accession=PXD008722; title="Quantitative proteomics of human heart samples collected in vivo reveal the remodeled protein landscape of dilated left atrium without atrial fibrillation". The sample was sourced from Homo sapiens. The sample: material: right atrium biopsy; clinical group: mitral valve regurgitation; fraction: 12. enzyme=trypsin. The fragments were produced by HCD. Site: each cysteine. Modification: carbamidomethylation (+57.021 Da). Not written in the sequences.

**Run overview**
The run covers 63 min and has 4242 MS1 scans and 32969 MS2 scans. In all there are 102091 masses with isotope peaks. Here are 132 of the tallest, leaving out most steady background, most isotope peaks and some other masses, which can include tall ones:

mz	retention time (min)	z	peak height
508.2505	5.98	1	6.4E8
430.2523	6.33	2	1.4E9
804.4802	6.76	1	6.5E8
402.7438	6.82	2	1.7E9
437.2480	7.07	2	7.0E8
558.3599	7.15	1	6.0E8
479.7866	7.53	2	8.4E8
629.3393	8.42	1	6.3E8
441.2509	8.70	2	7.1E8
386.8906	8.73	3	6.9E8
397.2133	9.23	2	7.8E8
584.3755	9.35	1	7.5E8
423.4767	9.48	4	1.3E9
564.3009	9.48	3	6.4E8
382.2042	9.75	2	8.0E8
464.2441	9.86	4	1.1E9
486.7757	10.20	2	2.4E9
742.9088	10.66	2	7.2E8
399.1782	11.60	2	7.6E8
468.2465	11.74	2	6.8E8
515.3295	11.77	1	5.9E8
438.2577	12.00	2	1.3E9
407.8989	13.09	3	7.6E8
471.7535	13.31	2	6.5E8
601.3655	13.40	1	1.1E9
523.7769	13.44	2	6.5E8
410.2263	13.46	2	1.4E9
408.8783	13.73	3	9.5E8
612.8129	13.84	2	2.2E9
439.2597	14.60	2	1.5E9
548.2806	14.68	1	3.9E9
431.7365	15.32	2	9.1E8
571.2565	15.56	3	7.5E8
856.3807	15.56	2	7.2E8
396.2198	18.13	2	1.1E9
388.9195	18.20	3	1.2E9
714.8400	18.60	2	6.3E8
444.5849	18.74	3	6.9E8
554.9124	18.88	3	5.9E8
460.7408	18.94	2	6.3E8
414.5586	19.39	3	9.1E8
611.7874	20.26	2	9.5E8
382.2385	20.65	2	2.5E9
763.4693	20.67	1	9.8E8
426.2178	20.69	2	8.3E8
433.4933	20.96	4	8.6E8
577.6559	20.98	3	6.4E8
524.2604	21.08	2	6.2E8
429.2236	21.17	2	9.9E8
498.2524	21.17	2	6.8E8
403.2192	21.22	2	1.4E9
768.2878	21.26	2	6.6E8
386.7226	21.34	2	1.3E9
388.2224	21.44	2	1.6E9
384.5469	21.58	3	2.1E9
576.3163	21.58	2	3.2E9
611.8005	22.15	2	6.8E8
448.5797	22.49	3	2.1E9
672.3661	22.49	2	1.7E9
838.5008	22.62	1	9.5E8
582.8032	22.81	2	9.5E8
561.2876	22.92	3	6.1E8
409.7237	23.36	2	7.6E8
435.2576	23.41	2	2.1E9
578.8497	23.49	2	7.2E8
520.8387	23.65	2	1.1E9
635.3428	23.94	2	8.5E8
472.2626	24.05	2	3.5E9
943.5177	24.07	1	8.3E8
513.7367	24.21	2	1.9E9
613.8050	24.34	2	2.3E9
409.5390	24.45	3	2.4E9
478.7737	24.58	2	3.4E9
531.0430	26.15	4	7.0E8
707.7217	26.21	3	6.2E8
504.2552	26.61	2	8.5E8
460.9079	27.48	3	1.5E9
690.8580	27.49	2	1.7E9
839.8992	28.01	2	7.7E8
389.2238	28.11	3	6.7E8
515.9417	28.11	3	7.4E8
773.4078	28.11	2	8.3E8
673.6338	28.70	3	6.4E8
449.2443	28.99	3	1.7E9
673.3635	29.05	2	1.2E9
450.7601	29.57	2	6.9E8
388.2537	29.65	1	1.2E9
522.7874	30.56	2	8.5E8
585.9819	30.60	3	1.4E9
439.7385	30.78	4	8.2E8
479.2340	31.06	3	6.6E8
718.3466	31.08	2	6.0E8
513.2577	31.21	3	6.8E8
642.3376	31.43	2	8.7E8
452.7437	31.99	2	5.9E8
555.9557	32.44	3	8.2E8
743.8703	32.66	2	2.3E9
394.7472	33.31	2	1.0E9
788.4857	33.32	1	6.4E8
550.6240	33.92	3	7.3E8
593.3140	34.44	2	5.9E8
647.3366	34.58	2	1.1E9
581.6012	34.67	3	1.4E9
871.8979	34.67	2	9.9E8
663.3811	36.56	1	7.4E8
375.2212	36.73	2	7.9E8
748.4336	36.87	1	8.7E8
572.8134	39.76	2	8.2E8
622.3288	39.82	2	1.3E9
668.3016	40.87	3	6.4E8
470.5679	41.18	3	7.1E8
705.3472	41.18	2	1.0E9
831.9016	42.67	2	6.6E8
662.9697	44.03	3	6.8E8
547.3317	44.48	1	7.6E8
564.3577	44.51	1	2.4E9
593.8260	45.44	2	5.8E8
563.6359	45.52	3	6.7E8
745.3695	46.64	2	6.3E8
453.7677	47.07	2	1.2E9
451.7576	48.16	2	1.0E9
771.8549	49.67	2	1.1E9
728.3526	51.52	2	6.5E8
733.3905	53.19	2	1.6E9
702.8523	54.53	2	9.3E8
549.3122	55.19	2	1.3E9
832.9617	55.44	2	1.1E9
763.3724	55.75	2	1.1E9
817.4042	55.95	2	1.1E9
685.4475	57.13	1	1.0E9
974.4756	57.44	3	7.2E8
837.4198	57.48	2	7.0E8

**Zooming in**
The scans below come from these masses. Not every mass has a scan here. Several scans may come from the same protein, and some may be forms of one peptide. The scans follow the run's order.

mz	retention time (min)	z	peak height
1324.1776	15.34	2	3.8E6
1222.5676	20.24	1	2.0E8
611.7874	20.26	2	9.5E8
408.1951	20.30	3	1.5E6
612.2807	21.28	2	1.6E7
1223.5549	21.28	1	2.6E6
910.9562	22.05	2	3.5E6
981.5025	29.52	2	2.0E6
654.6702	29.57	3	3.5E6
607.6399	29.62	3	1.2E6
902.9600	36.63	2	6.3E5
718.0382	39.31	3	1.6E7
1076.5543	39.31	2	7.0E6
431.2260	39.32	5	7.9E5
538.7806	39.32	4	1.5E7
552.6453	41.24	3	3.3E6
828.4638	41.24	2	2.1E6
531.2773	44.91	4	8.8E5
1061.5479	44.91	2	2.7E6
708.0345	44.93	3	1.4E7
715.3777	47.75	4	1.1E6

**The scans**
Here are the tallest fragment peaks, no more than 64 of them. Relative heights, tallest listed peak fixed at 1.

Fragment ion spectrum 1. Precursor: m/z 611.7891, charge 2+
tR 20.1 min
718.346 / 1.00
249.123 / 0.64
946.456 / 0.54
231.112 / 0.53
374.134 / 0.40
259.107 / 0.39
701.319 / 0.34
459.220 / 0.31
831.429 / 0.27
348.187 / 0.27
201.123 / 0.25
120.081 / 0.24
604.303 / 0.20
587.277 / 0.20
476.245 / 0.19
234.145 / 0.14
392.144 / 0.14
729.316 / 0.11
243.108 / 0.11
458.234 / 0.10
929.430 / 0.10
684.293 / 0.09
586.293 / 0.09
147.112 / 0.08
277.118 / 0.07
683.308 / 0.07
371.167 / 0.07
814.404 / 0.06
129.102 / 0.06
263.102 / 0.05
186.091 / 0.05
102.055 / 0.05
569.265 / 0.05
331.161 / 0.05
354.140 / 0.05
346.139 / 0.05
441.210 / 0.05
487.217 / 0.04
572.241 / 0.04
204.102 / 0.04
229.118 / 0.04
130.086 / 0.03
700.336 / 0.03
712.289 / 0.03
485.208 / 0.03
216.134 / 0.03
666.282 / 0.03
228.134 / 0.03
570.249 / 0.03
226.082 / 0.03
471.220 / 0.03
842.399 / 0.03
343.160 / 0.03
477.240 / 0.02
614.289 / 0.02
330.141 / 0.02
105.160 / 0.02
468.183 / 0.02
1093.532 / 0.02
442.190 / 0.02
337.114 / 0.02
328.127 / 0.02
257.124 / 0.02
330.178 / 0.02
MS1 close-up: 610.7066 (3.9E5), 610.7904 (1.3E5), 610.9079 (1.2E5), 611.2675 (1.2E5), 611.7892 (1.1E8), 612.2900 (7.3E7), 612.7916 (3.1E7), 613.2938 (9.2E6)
Candidate: EFDINQQNSK, 99%
Protein: Myosin-6 (MYH6, P13533)
Annotated peaks: a1 = 102.06 | immonium F = 120.08 | y1-H2O = 129.10 | y1-NH3 = 130.09 | y1 = 147.11 | internal DI-CO = 201.12 | y2-H2O = 216.13 | internal IN = 228.13 | internal DI = 229.12 | y2 = 234.15 | internal NQ = 243.11 | a2 = 249.12 | internal QQ = 257.12 | b2-H2O = 259.11 | internal FD = 263.10 | b2 = 277.12 | internal QNS = 330.14 | y3-H2O = 330.18 | y3-NH3 = 331.16 | internal DIN = 343.16 | y3 = 348.19 | internal NQQ = 371.17 | b3-H2O = 374.13 | b3 = 392.14 | y4-H2O = 458.23 | y4-NH3 = 459.22 | internal DINQ = 471.22 | y4 = 476.25 | internal NQQN = 485.21 | b4-H2O = 487.22 | y5-H2O = 586.29 | y5-NH3 = 587.28 | y5 = 604.30 | y6-H2O = 700.34 | y6-NH3 = 701.32 | y6 = 718.35 | b6-H2O = 729.32 | y7-NH3 = 814.40 | y7 = 831.43 | y8-NH3 = 929.43 | y8 = 946.46 | y9 = 1093.53

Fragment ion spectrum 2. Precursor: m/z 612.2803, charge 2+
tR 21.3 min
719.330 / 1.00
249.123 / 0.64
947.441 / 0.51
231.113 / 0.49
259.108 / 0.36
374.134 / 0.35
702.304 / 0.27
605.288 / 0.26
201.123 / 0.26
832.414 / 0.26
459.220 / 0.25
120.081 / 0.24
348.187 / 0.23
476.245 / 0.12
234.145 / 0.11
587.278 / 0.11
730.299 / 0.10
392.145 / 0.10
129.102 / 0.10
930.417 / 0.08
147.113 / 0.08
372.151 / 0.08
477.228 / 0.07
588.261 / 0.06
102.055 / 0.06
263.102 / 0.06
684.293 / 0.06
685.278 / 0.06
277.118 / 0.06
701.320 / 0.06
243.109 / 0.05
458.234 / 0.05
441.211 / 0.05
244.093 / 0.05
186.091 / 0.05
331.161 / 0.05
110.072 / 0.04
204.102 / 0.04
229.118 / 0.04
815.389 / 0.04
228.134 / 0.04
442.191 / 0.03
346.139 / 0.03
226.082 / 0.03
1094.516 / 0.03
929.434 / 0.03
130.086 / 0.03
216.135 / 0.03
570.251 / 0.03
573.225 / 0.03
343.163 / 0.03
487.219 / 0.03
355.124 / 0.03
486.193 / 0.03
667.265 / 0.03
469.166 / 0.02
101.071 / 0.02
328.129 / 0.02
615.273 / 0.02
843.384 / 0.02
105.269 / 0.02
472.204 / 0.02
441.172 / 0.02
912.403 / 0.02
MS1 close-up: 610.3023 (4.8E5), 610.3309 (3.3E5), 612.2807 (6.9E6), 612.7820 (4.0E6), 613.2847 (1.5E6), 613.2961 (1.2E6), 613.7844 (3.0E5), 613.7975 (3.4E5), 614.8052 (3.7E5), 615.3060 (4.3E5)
Relative to scan 1, this peptide measures about 0.98 Da heavier. Recurring here: scan 1's b2, b3, y1, y2, y3 and y4. Shifted by that mass: scan 1's y5 to 605.29, y6 to 719.33, y7 to 832.41, y8 to 947.44, y9 to 1094.52.
Candidate: EFDINQ(deam)QNSK, 90%; EFDINQQ(deam)NSK, 10%
Positional isomers that this scan does not fully resolve.
Protein: Myosin-6 (MYH6, P13533)
Annotated peaks for the first candidate: immonium Q = 101.07 | a1 = 102.06 | immonium F = 120.08 | y1-H2O = 129.10 | y1-NH3 = 130.09 | y1 = 147.11 | internal DI-CO = 201.12 | y2-H2O = 216.14 | internal IN = 228.13 | internal DI = 229.12 | y2 = 234.15 | internal QN = 243.11 | internal NQ(deam) = 244.09 | a2 = 249.12 | b2-H2O = 259.11 | internal FD = 263.10 | b2 = 277.12 | y3-NH3 = 331.16 | internal DIN = 343.16 | y3 = 348.19 | internal NQ(deam)Q = 372.15 | b3-H2O = 374.13 | b3 = 392.15 | y4-H2O = 458.23 | y4-NH3 = 459.22 | internal DINQ(deam) = 472.20 | y4 = 476.25 | internal NQ(deam)QN = 486.19 | b4-H2O = 487.22 | y5-H2O = 587.28 | y5-NH3 = 588.26 | y5 = 605.29 | y6-H2O = 701.32 | y6-NH3 = 702.30 | y6 = 719.33 | b6-H2O = 730.30 | y7-NH3 = 815.39 | y7 = 832.41 | y8-H2O = 929.43 | y8-NH3 = 930.42 | y8 = 947.44 | y9 = 1094.52

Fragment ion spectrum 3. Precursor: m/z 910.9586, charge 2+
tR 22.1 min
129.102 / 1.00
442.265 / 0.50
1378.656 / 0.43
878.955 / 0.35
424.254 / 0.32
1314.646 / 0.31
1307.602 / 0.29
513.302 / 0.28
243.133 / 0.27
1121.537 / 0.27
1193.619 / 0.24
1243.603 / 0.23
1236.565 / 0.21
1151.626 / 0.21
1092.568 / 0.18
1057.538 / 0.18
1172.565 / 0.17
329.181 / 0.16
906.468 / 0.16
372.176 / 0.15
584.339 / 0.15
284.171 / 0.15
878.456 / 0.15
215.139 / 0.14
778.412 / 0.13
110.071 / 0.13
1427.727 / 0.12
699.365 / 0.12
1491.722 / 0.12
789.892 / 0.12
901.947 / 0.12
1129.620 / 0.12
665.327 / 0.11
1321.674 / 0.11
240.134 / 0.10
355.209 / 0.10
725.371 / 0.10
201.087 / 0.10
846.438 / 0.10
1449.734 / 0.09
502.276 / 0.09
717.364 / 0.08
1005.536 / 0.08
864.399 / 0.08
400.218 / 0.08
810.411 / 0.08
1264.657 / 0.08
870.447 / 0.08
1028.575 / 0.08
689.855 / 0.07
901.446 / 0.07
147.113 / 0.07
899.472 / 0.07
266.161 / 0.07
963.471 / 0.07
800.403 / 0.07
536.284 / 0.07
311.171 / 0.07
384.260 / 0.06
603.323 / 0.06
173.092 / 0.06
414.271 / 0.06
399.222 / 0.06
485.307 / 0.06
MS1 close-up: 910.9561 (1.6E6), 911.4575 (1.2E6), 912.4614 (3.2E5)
Candidate: LEEAGGATSVQIEM(ox)NKK, 99%
Protein: Myosin-6 (MYH6, P13533) (or a close relative)
Annotated peaks: y1-H2O = 129.10 | y1 = 147.11 | a2 = 215.14 | b2 = 243.13 | b3 = 372.18 | y4 = 536.28 | y5 = 665.33 | y13++ = 689.86 | y14++ = 725.37 | y6 = 778.41 | y15++ = 789.89 | p-CH4SO++ = 878.96 | p-H2O++ = 901.95 | y7 = 906.47 | y8 = 1005.54 | y9-CH4SO = 1028.58 | y9 = 1092.57 | y10-CH4SO = 1129.62 | y10 = 1193.62 | y11 = 1264.66 | y12 = 1321.67 | y14 = 1449.73
Likely co-fragmented peptide: AEKLAADGTVM(ox)NTFAHK (2+, m/z 910.45): b2 = 201.09 | y2 = 284.17 | b3 = 329.18 | y3 = 355.21 | b4 = 442.27 | y4 = 502.28 | b5 = 513.30 | b6 = 584.34 | y5 = 603.32 | b7 = 699.37 | y6 = 717.36 | y7 = 864.40 | y8 = 963.47 | y10 = 1121.54 | y11 = 1236.57 | y12 = 1307.60 | y14 = 1491.72

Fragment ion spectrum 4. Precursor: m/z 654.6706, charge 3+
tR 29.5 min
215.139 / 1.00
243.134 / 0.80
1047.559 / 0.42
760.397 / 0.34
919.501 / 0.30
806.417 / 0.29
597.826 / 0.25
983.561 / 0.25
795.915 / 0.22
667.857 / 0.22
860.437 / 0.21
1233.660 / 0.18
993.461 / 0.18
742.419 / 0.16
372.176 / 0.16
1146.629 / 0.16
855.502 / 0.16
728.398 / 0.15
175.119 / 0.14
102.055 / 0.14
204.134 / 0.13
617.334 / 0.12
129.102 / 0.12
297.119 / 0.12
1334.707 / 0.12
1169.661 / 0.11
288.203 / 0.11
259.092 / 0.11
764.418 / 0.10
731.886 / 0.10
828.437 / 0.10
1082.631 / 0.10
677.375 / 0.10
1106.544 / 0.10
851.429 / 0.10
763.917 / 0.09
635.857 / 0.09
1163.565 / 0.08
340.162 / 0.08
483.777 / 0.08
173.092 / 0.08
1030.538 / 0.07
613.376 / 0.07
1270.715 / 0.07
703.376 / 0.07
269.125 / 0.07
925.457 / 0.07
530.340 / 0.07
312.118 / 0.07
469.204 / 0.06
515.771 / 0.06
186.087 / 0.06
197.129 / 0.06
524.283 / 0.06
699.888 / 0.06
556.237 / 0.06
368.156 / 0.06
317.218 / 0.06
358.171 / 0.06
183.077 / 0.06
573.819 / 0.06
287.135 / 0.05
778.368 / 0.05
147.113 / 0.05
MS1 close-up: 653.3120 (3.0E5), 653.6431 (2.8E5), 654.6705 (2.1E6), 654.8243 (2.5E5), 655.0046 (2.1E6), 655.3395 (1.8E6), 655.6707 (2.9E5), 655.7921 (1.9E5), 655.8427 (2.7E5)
Relative to scan 3, this peptide measures about 141.09 Da heavier. Shared peaks include that scan's b2 and b3. Moved by the same mass: that scan's y4 to 677.38 (y5 here), y5 to 806.42 (y6 here), y6 to 919.50 (y7 here), y7 to 1047.56 (y8 here), y8 to 1146.63 (y9 here).
Candidate: LEEAGGATSVQIEMN(deam)KKR, 85%; none of these, 15%
Protein: Myosin-6 (MYH6, P13533) (or a close relative)
Annotated peaks: immonium E = 102.06 | internal AT = 173.09 | y1 = 175.12 | internal AGG = 186.09 | a2 = 215.14 | b2 = 243.13 | internal EE = 259.09 | internal GGAT = 287.14 | b3 = 372.18 | y8-NH3++ = 515.77 | y8++ = 524.28 | y9++ = 573.82 | y10++ = 617.33 | y11++ = 667.86 | y5 = 677.38 | y12++ = 703.38 | y13++ = 731.89 | y14++ = 760.40 | y15++ = 795.92 | y6 = 806.42 | y16-H2O++ = 851.43 | y16++ = 860.44 | y7 = 919.50 | y8-NH3 = 1030.54 | y8 = 1047.56 | y9 = 1146.63 | y10 = 1233.66 | y11 = 1334.71

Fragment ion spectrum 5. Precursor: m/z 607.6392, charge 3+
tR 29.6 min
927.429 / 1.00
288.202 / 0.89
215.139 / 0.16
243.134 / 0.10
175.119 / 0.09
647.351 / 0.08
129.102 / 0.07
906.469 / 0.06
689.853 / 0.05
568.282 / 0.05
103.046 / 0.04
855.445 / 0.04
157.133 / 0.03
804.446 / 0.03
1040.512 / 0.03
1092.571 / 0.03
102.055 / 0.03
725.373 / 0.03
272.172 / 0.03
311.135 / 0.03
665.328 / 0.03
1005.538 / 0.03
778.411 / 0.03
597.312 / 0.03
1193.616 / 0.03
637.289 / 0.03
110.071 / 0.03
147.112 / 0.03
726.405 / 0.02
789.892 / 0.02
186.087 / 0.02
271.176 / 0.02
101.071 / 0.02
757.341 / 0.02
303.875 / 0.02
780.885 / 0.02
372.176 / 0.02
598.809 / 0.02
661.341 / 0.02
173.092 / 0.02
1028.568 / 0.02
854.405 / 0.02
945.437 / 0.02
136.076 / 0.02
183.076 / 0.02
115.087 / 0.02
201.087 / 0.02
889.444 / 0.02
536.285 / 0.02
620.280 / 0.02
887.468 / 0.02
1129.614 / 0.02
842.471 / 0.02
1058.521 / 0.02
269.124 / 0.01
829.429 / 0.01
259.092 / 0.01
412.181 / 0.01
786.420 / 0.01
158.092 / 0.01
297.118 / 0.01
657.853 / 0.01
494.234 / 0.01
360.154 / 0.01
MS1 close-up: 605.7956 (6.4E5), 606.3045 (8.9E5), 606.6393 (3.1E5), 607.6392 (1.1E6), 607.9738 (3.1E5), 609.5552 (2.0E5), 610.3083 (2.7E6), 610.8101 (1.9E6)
The same neutral mass as scan 3, at another charge, but 7 min later. Recurring here: scan 3's y6, y7, y8, y9, y10, y13++, y14++ and y15++.
Candidate: LEEAGGATSVQIEM(ox)NKK, 99%
Protein: Myosin-6 (MYH6, P13533) (or a close relative)
Annotated peaks: immonium Q = 101.07 | immonium E = 102.06 | y1-H2O = 129.10 | y1 = 147.11 | a2 = 215.14 | b2 = 243.13 | b3 = 372.18 | y4 = 536.29 | y10++ = 597.31 | y13-CH4SO++ = 657.85 | y12++ = 661.34 | y5 = 665.33 | y13++ = 689.85 | y14++ = 725.37 | y6 = 778.41 | y15-H2O++ = 780.89 | y15++ = 789.89 | y7-CH4SO = 842.47 | y16++ = 854.41 | y7-NH3 = 889.44 | y7 = 906.47 | y8 = 1005.54 | y9-CH4SO = 1028.57 | y9 = 1092.57 | y10-CH4SO = 1129.61 | y10 = 1193.62

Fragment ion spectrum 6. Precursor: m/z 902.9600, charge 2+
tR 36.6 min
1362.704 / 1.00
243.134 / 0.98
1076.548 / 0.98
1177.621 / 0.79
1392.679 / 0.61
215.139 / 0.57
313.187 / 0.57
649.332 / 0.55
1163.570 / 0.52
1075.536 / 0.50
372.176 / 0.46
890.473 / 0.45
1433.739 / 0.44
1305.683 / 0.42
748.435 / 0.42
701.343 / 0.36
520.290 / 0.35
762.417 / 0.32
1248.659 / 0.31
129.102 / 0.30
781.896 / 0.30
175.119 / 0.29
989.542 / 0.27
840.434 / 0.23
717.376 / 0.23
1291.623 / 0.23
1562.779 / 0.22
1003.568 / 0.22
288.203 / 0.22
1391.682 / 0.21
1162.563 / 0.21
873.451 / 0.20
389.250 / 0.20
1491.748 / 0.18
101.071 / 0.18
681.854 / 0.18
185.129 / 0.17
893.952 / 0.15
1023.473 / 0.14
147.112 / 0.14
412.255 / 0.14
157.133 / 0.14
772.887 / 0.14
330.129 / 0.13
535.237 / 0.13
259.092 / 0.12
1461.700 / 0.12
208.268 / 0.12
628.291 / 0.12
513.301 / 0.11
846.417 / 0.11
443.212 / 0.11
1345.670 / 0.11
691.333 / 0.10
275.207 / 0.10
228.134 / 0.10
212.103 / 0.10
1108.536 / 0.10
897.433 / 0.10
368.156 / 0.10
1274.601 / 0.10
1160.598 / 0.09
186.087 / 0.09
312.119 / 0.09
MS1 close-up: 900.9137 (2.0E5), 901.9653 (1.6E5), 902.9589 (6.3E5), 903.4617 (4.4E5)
Compared with scan 5, the neutral mass is about 15.99 Da lighter. Shared peaks include scan 5's b2, b3 and y1. Moved by the same mass: that scan's y4 to 520.29, y5 to 649.33, y6 to 762.42, y7 to 890.47, y8 to 989.54.
Candidate: LEEAGGATSVQIEMNKK, 99%
Protein: Myosin-6 (MYH6, P13533) (or a close relative)
Annotated peaks: immonium Q = 101.07 | y1-H2O = 129.10 | y1 = 147.11 | internal AGG = 186.09 | a2 = 215.14 | internal VQ = 228.13 | b2 = 243.13 | internal EE = 259.09 | y2 = 275.21 | internal EEA-H2O = 312.12 | internal EEA = 330.13 | b3 = 372.18 | y3 = 389.25 | b4 = 443.21 | y4 = 520.29 | b7 = 628.29 | y5 = 649.33 | y13++ = 681.85 | y14++ = 717.38 | y6 = 762.42 | y15-H2O++ = 772.89 | y15++ = 781.90 | y16++ = 846.42 | y7-NH3 = 873.45 | y7 = 890.47 | p-H2O++ = 893.95 | b10-H2O = 897.43 | y8 = 989.54 | y10-NH3 = 1160.60 | y10 = 1177.62 | y11 = 1248.66 | y12 = 1305.68 | y13-NH3 = 1345.67 | y13 = 1362.70 | y14 = 1433.74 | y15 = 1562.78

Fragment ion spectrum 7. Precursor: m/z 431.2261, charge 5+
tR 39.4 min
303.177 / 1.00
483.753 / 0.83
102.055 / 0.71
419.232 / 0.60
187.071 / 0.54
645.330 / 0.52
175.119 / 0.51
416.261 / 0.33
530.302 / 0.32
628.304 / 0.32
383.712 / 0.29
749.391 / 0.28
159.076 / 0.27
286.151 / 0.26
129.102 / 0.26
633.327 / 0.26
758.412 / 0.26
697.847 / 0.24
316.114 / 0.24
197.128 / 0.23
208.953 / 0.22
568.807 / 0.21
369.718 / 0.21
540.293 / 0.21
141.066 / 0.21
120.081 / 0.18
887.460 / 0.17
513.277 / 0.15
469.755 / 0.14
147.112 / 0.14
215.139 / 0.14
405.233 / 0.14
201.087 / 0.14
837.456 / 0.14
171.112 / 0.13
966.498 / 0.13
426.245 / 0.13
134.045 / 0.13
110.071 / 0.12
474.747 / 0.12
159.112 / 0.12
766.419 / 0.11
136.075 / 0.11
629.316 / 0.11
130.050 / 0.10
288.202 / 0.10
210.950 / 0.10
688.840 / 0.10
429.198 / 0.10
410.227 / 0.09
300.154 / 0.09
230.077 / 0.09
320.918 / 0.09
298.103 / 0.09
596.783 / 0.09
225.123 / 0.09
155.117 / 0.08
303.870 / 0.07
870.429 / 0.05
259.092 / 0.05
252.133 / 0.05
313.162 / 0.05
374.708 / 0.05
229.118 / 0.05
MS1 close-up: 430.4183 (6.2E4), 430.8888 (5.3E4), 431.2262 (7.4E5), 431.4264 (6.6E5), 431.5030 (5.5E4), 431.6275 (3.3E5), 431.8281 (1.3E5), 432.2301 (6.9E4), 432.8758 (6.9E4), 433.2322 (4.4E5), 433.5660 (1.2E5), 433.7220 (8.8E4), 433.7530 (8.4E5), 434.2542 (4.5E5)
Candidate: KKHADSVAELGEQ(deam)IDNLQR, 99%
Protein: Myosin-6 (MYH6, P13533) (or a close relative)
Annotated peaks: immonium E = 102.06 | immonium H = 110.07 | b2++ = 129.10 | internal AD-CO = 159.08 | internal VA = 171.11 | y1 = 175.12 | internal AD = 187.07 | internal AE = 201.09 | internal ID = 229.12 | internal DN = 230.08 | internal EQ(deam) = 259.09 | y2-NH3 = 286.15 | internal GEQ(deam)-H2O = 298.10 | internal VAE = 300.15 | y2 = 303.18 | internal GEQ(deam) = 316.11 | b7-H2O++ = 374.71 | b7++ = 383.71 | b8-H2O++ = 410.23 | y3 = 416.26 | b8++ = 419.23 | internal ELGE = 429.20 | b9-H2O++ = 474.75 | b9++ = 483.75 | y4-NH3 = 513.28 | y4 = 530.30 | b10++ = 540.29 | b11++ = 568.81 | y5-NH3 = 628.30 | b12++ = 633.33 | y5 = 645.33 | b13-H2O++ = 688.84 | b13++ = 697.85 | b7-NH3 = 749.39 | y6 = 758.41 | b7 = 766.42 | b8 = 837.46 | y7-NH3 = 870.43 | y7 = 887.46 | b9 = 966.50

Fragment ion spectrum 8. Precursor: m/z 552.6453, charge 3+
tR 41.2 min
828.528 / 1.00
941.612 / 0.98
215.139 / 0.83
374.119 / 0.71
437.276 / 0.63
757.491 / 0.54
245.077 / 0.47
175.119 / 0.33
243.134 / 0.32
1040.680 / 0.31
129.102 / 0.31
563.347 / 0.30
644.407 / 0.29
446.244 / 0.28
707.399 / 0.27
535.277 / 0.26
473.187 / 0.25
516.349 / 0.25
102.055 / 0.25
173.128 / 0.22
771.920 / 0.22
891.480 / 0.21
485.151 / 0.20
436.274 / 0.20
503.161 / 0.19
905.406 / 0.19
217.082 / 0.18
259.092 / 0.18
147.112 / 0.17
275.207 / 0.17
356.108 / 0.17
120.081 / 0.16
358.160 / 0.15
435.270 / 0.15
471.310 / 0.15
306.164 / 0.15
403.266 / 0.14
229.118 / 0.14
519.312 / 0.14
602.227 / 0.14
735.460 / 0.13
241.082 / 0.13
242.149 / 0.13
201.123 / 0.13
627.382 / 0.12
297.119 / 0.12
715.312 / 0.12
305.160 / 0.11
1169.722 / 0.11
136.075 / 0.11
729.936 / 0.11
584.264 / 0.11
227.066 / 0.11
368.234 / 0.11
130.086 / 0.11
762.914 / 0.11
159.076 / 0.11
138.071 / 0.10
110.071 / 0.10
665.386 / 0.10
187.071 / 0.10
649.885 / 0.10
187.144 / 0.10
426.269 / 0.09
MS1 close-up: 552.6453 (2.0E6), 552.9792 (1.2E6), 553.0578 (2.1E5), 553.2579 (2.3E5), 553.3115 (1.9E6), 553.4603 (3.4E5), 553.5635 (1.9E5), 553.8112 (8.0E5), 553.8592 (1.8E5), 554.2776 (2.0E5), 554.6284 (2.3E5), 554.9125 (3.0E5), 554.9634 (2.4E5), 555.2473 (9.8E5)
Candidate: IEDEQ(deam)VLALQLQKK, 98%
Protein: Myosin-6 (MYH6, P13533)
Annotated peaks: immonium E = 102.06 | y1-H2O = 129.10 | y1-NH3 = 130.09 | y1 = 147.11 | internal Q(deam)V-CO = 201.12 | a2 = 215.14 | internal ED-CO = 217.08 | internal ED-H2O = 227.07 | internal Q(deam)V = 229.12 | internal EQ(deam)-H2O = 241.08 | internal LQ = 242.15 | b2 = 243.13 | internal ED = 245.08 | internal EQ(deam) = 259.09 | y2 = 275.21 | internal EDE-H2O = 356.11 | b3 = 358.16 | internal EDE = 374.12 | y3 = 403.27 | internal LALQ = 426.27 | y8++ = 471.31 | internal DEQ(deam)V = 473.19 | internal EDEQ(deam) = 503.16 | y4 = 516.35 | y5-NH3 = 627.38 | y5 = 644.41 | y11++ = 649.89 | y12++ = 707.40 | b6 = 715.31 | y6 = 757.49 | y13-H2O++ = 762.91 | y13++ = 771.92 | y7 = 828.53 | y8 = 941.61 | y9 = 1040.68 | y10 = 1169.72

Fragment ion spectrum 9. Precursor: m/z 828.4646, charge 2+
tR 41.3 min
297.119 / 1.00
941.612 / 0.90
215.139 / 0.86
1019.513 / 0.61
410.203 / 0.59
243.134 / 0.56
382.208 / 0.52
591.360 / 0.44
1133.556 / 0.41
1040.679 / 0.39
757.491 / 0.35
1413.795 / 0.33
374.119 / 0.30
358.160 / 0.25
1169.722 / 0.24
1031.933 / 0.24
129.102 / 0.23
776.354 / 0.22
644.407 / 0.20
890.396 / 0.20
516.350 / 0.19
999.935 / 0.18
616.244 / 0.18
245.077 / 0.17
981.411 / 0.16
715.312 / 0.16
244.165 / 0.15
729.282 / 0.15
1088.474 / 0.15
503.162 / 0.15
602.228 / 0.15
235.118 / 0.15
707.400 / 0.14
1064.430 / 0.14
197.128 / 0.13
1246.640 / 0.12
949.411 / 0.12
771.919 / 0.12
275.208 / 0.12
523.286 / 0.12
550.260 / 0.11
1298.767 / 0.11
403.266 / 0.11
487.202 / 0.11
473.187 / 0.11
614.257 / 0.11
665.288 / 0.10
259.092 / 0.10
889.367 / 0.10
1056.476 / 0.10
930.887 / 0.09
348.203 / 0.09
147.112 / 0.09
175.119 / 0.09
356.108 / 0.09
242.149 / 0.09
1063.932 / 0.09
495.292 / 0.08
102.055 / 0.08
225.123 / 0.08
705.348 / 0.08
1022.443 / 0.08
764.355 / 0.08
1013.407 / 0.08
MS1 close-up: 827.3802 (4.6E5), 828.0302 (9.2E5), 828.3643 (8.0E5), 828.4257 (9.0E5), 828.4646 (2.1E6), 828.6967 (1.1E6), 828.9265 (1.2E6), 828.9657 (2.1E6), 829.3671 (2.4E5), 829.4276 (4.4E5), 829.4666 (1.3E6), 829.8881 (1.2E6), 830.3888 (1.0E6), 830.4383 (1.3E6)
The same neutral mass as scan 8, at another charge and at about the same time. Recurring here: scan 8's y4, y5, y6, y8, y9, y10, y12++ and y13++.
Candidate: IEDEQ(deam)VLALQLQKK, 99%
Protein: Myosin-6 (MYH6, P13533)
Annotated peaks: immonium E = 102.06 | y1-H2O = 129.10 | y1 = 147.11 | a2 = 215.14 | b2-H2O = 225.12 | b2 = 243.13 | y2 = 275.21 | internal EDE-H2O = 356.11 | b3 = 358.16 | internal EDE = 374.12 | y3 = 403.27 | internal DEQ(deam)V = 473.19 | b4 = 487.20 | internal EDEQ(deam) = 503.16 | y4 = 516.35 | b5 = 616.24 | y5 = 644.41 | y12++ = 707.40 | b6 = 715.31 | y6 = 757.49 | y13++ = 771.92 | y8 = 941.61 | y9 = 1040.68 | y10 = 1169.72 | y11 = 1298.77 | y12 = 1413.80

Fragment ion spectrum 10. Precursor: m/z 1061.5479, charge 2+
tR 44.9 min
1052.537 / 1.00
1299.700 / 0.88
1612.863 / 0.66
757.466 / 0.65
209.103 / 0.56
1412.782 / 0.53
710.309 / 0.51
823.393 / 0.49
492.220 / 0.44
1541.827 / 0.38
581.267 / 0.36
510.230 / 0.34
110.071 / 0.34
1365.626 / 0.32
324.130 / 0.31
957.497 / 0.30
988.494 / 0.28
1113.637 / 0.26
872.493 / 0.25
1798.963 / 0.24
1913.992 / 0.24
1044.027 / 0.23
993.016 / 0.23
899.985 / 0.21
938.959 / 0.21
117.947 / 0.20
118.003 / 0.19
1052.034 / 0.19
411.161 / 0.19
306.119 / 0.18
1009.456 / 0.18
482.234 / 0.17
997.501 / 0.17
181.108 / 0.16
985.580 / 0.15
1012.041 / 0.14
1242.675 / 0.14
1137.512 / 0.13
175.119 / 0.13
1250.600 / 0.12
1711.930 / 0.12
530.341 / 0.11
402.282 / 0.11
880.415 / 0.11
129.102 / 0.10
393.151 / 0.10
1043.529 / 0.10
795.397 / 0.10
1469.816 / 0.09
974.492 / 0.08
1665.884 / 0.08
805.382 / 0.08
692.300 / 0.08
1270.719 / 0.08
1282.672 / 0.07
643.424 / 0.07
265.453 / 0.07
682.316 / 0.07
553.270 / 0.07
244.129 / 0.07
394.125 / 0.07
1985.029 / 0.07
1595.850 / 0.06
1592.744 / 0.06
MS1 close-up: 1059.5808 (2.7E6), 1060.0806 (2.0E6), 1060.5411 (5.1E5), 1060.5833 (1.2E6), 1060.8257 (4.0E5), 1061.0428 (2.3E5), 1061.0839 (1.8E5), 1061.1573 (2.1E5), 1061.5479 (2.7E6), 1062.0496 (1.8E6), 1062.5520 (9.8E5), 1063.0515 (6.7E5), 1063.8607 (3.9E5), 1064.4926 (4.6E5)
Candidate: HADSVAELGEQIDNLQRVK, 99%
Protein: Myosin-6 (MYH6, P13533) (or a close relative)
Annotated peaks: immonium H = 110.07 | y1-H2O = 129.10 | a2 = 181.11 | b2 = 209.10 | b3-H2O = 306.12 | b3 = 324.13 | b4-H2O = 393.15 | y3 = 402.28 | b4 = 411.16 | a5 = 482.23 | b5-H2O = 492.22 | b5 = 510.23 | y4 = 530.34 | a6 = 553.27 | b6 = 581.27 | y5 = 643.42 | a7 = 682.32 | b7-H2O = 692.30 | b7 = 710.31 | y6 = 757.47 | a8 = 795.40 | b8-H2O = 805.38 | b8 = 823.39 | y7 = 872.49 | b9 = 880.42 | y16++ = 899.99 | b17++ = 938.96 | y17++ = 957.50 | y8 = 985.58 | b18++ = 988.49 | y18++ = 993.02 | b10 = 1009.46 | p-H2O++ = 1052.54 | y9 = 1113.64 | b11 = 1137.51 | y10 = 1242.68 | b12 = 1250.60 | y11-NH3 = 1282.67 | y11 = 1299.70 | b13 = 1365.63 | y12 = 1412.78 | y13 = 1541.83 | b15 = 1592.74 | y14-NH3 = 1595.85 | y14 = 1612.86 | y15 = 1711.93 | y16 = 1798.96 | y17 = 1913.99 | y18 = 1985.03

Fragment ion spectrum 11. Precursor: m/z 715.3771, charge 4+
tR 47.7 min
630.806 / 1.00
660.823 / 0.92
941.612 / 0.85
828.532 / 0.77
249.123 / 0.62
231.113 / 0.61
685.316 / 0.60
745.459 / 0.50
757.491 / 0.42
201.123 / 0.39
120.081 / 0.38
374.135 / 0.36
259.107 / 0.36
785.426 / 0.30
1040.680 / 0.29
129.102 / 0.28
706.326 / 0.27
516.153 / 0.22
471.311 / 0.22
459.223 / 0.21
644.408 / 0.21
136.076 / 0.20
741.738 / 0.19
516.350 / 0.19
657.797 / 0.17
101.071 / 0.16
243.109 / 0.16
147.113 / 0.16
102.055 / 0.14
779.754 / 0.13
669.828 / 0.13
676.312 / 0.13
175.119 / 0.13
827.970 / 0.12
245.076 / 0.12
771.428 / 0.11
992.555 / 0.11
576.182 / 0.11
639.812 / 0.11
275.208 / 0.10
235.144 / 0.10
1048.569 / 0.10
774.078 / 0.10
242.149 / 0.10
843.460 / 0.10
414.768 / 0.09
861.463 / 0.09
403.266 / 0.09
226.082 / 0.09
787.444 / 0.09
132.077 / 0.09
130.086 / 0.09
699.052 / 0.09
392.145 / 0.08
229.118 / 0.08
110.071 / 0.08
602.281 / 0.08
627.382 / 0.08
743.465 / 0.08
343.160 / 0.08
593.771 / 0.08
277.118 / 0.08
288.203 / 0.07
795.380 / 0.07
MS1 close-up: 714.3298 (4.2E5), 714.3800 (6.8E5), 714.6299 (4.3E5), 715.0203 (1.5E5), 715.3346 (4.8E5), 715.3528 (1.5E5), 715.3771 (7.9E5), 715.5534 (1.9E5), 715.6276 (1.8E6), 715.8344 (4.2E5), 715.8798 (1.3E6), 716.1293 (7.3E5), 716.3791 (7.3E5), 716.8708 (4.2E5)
Relative to scan 1, the neutral mass is about 1635.92 Da heavier. Shared peaks include that scan's b2, b3 and y1.
Candidate: EFDINQQNSKIEDEQVLALQLQKK, 99%
Protein: Myosin-6 (MYH6, P13533)
Annotated peaks: immonium Q = 101.07 | a1 = 102.06 | immonium F = 120.08 | y1-H2O = 129.10 | y1-NH3 = 130.09 | y1 = 147.11 | internal DI-CO = 201.12 | internal DI = 229.12 | internal LQ = 242.15 | internal NQ = 243.11 | internal ED = 245.08 | a2 = 249.12 | b2-H2O = 259.11 | y2 = 275.21 | b2 = 277.12 | internal DIN = 343.16 | b3-H2O = 374.14 | b3 = 392.15 | y3 = 403.27 | y7++ = 414.77 | y8++ = 471.31 | y4 = 516.35 | y5-NH3 = 627.38 | y5 = 644.41 | y6 = 757.49 | y13++ = 771.43 | y20+++ = 785.43 | y14++ = 827.97 | y7 = 828.53 | y22+++ = 861.46 | y8 = 941.61 | y17++ = 992.56 | y9 = 1040.68

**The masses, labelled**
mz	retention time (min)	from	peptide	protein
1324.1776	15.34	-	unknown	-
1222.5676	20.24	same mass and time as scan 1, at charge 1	EFDINQQNSK	MYH6
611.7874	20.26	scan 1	EFDINQQNSK	MYH6
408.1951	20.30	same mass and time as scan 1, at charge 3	EFDINQQNSK	MYH6
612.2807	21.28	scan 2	EFDINQ(deam)QNSK (site uncertain)	MYH6
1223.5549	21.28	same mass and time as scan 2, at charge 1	EFDINQ(deam)QNSK (site uncertain)	MYH6
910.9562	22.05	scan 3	LEEAGGATSVQIEM(ox)NKK	MYH6 (or a close relative)
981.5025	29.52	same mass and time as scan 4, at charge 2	LEEAGGATSVQIEMN(deam)KKR	MYH6 (or a close relative)
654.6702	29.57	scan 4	LEEAGGATSVQIEMN(deam)KKR	MYH6 (or a close relative)
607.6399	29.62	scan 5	LEEAGGATSVQIEM(ox)NKK	MYH6 (or a close relative)
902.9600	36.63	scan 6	LEEAGGATSVQIEMNKK	MYH6 (or a close relative)
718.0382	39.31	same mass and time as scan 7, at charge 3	KKHADSVAELGEQ(deam)IDNLQR	MYH6 (or a close relative)
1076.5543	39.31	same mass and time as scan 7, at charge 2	KKHADSVAELGEQ(deam)IDNLQR	MYH6 (or a close relative)
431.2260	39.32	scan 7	KKHADSVAELGEQ(deam)IDNLQR	MYH6 (or a close relative)
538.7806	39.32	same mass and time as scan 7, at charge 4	KKHADSVAELGEQ(deam)IDNLQR	MYH6 (or a close relative)
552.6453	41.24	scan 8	IEDEQ(deam)VLALQLQKK	MYH6
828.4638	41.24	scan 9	IEDEQ(deam)VLALQLQKK	MYH6
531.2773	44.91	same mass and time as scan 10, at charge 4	HADSVAELGEQIDNLQRVK	MYH6 (or a close relative)
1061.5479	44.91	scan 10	HADSVAELGEQIDNLQRVK	MYH6 (or a close relative)
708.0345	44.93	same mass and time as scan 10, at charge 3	HADSVAELGEQIDNLQRVK	MYH6 (or a close relative)
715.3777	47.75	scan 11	EFDINQQNSKIEDEQVLALQLQKK	MYH6

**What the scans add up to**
- Scans 1, 2, 3, 4, 5, 6, 7, 8, 9, 10 and 11: 7 peptides of Myosin-6 (MYH6, P13533). These scans cover residues 1086-1109, 1152-1169 and 1196-1216 of its 1939 residues. 4 of the peptides could also come from a close relative.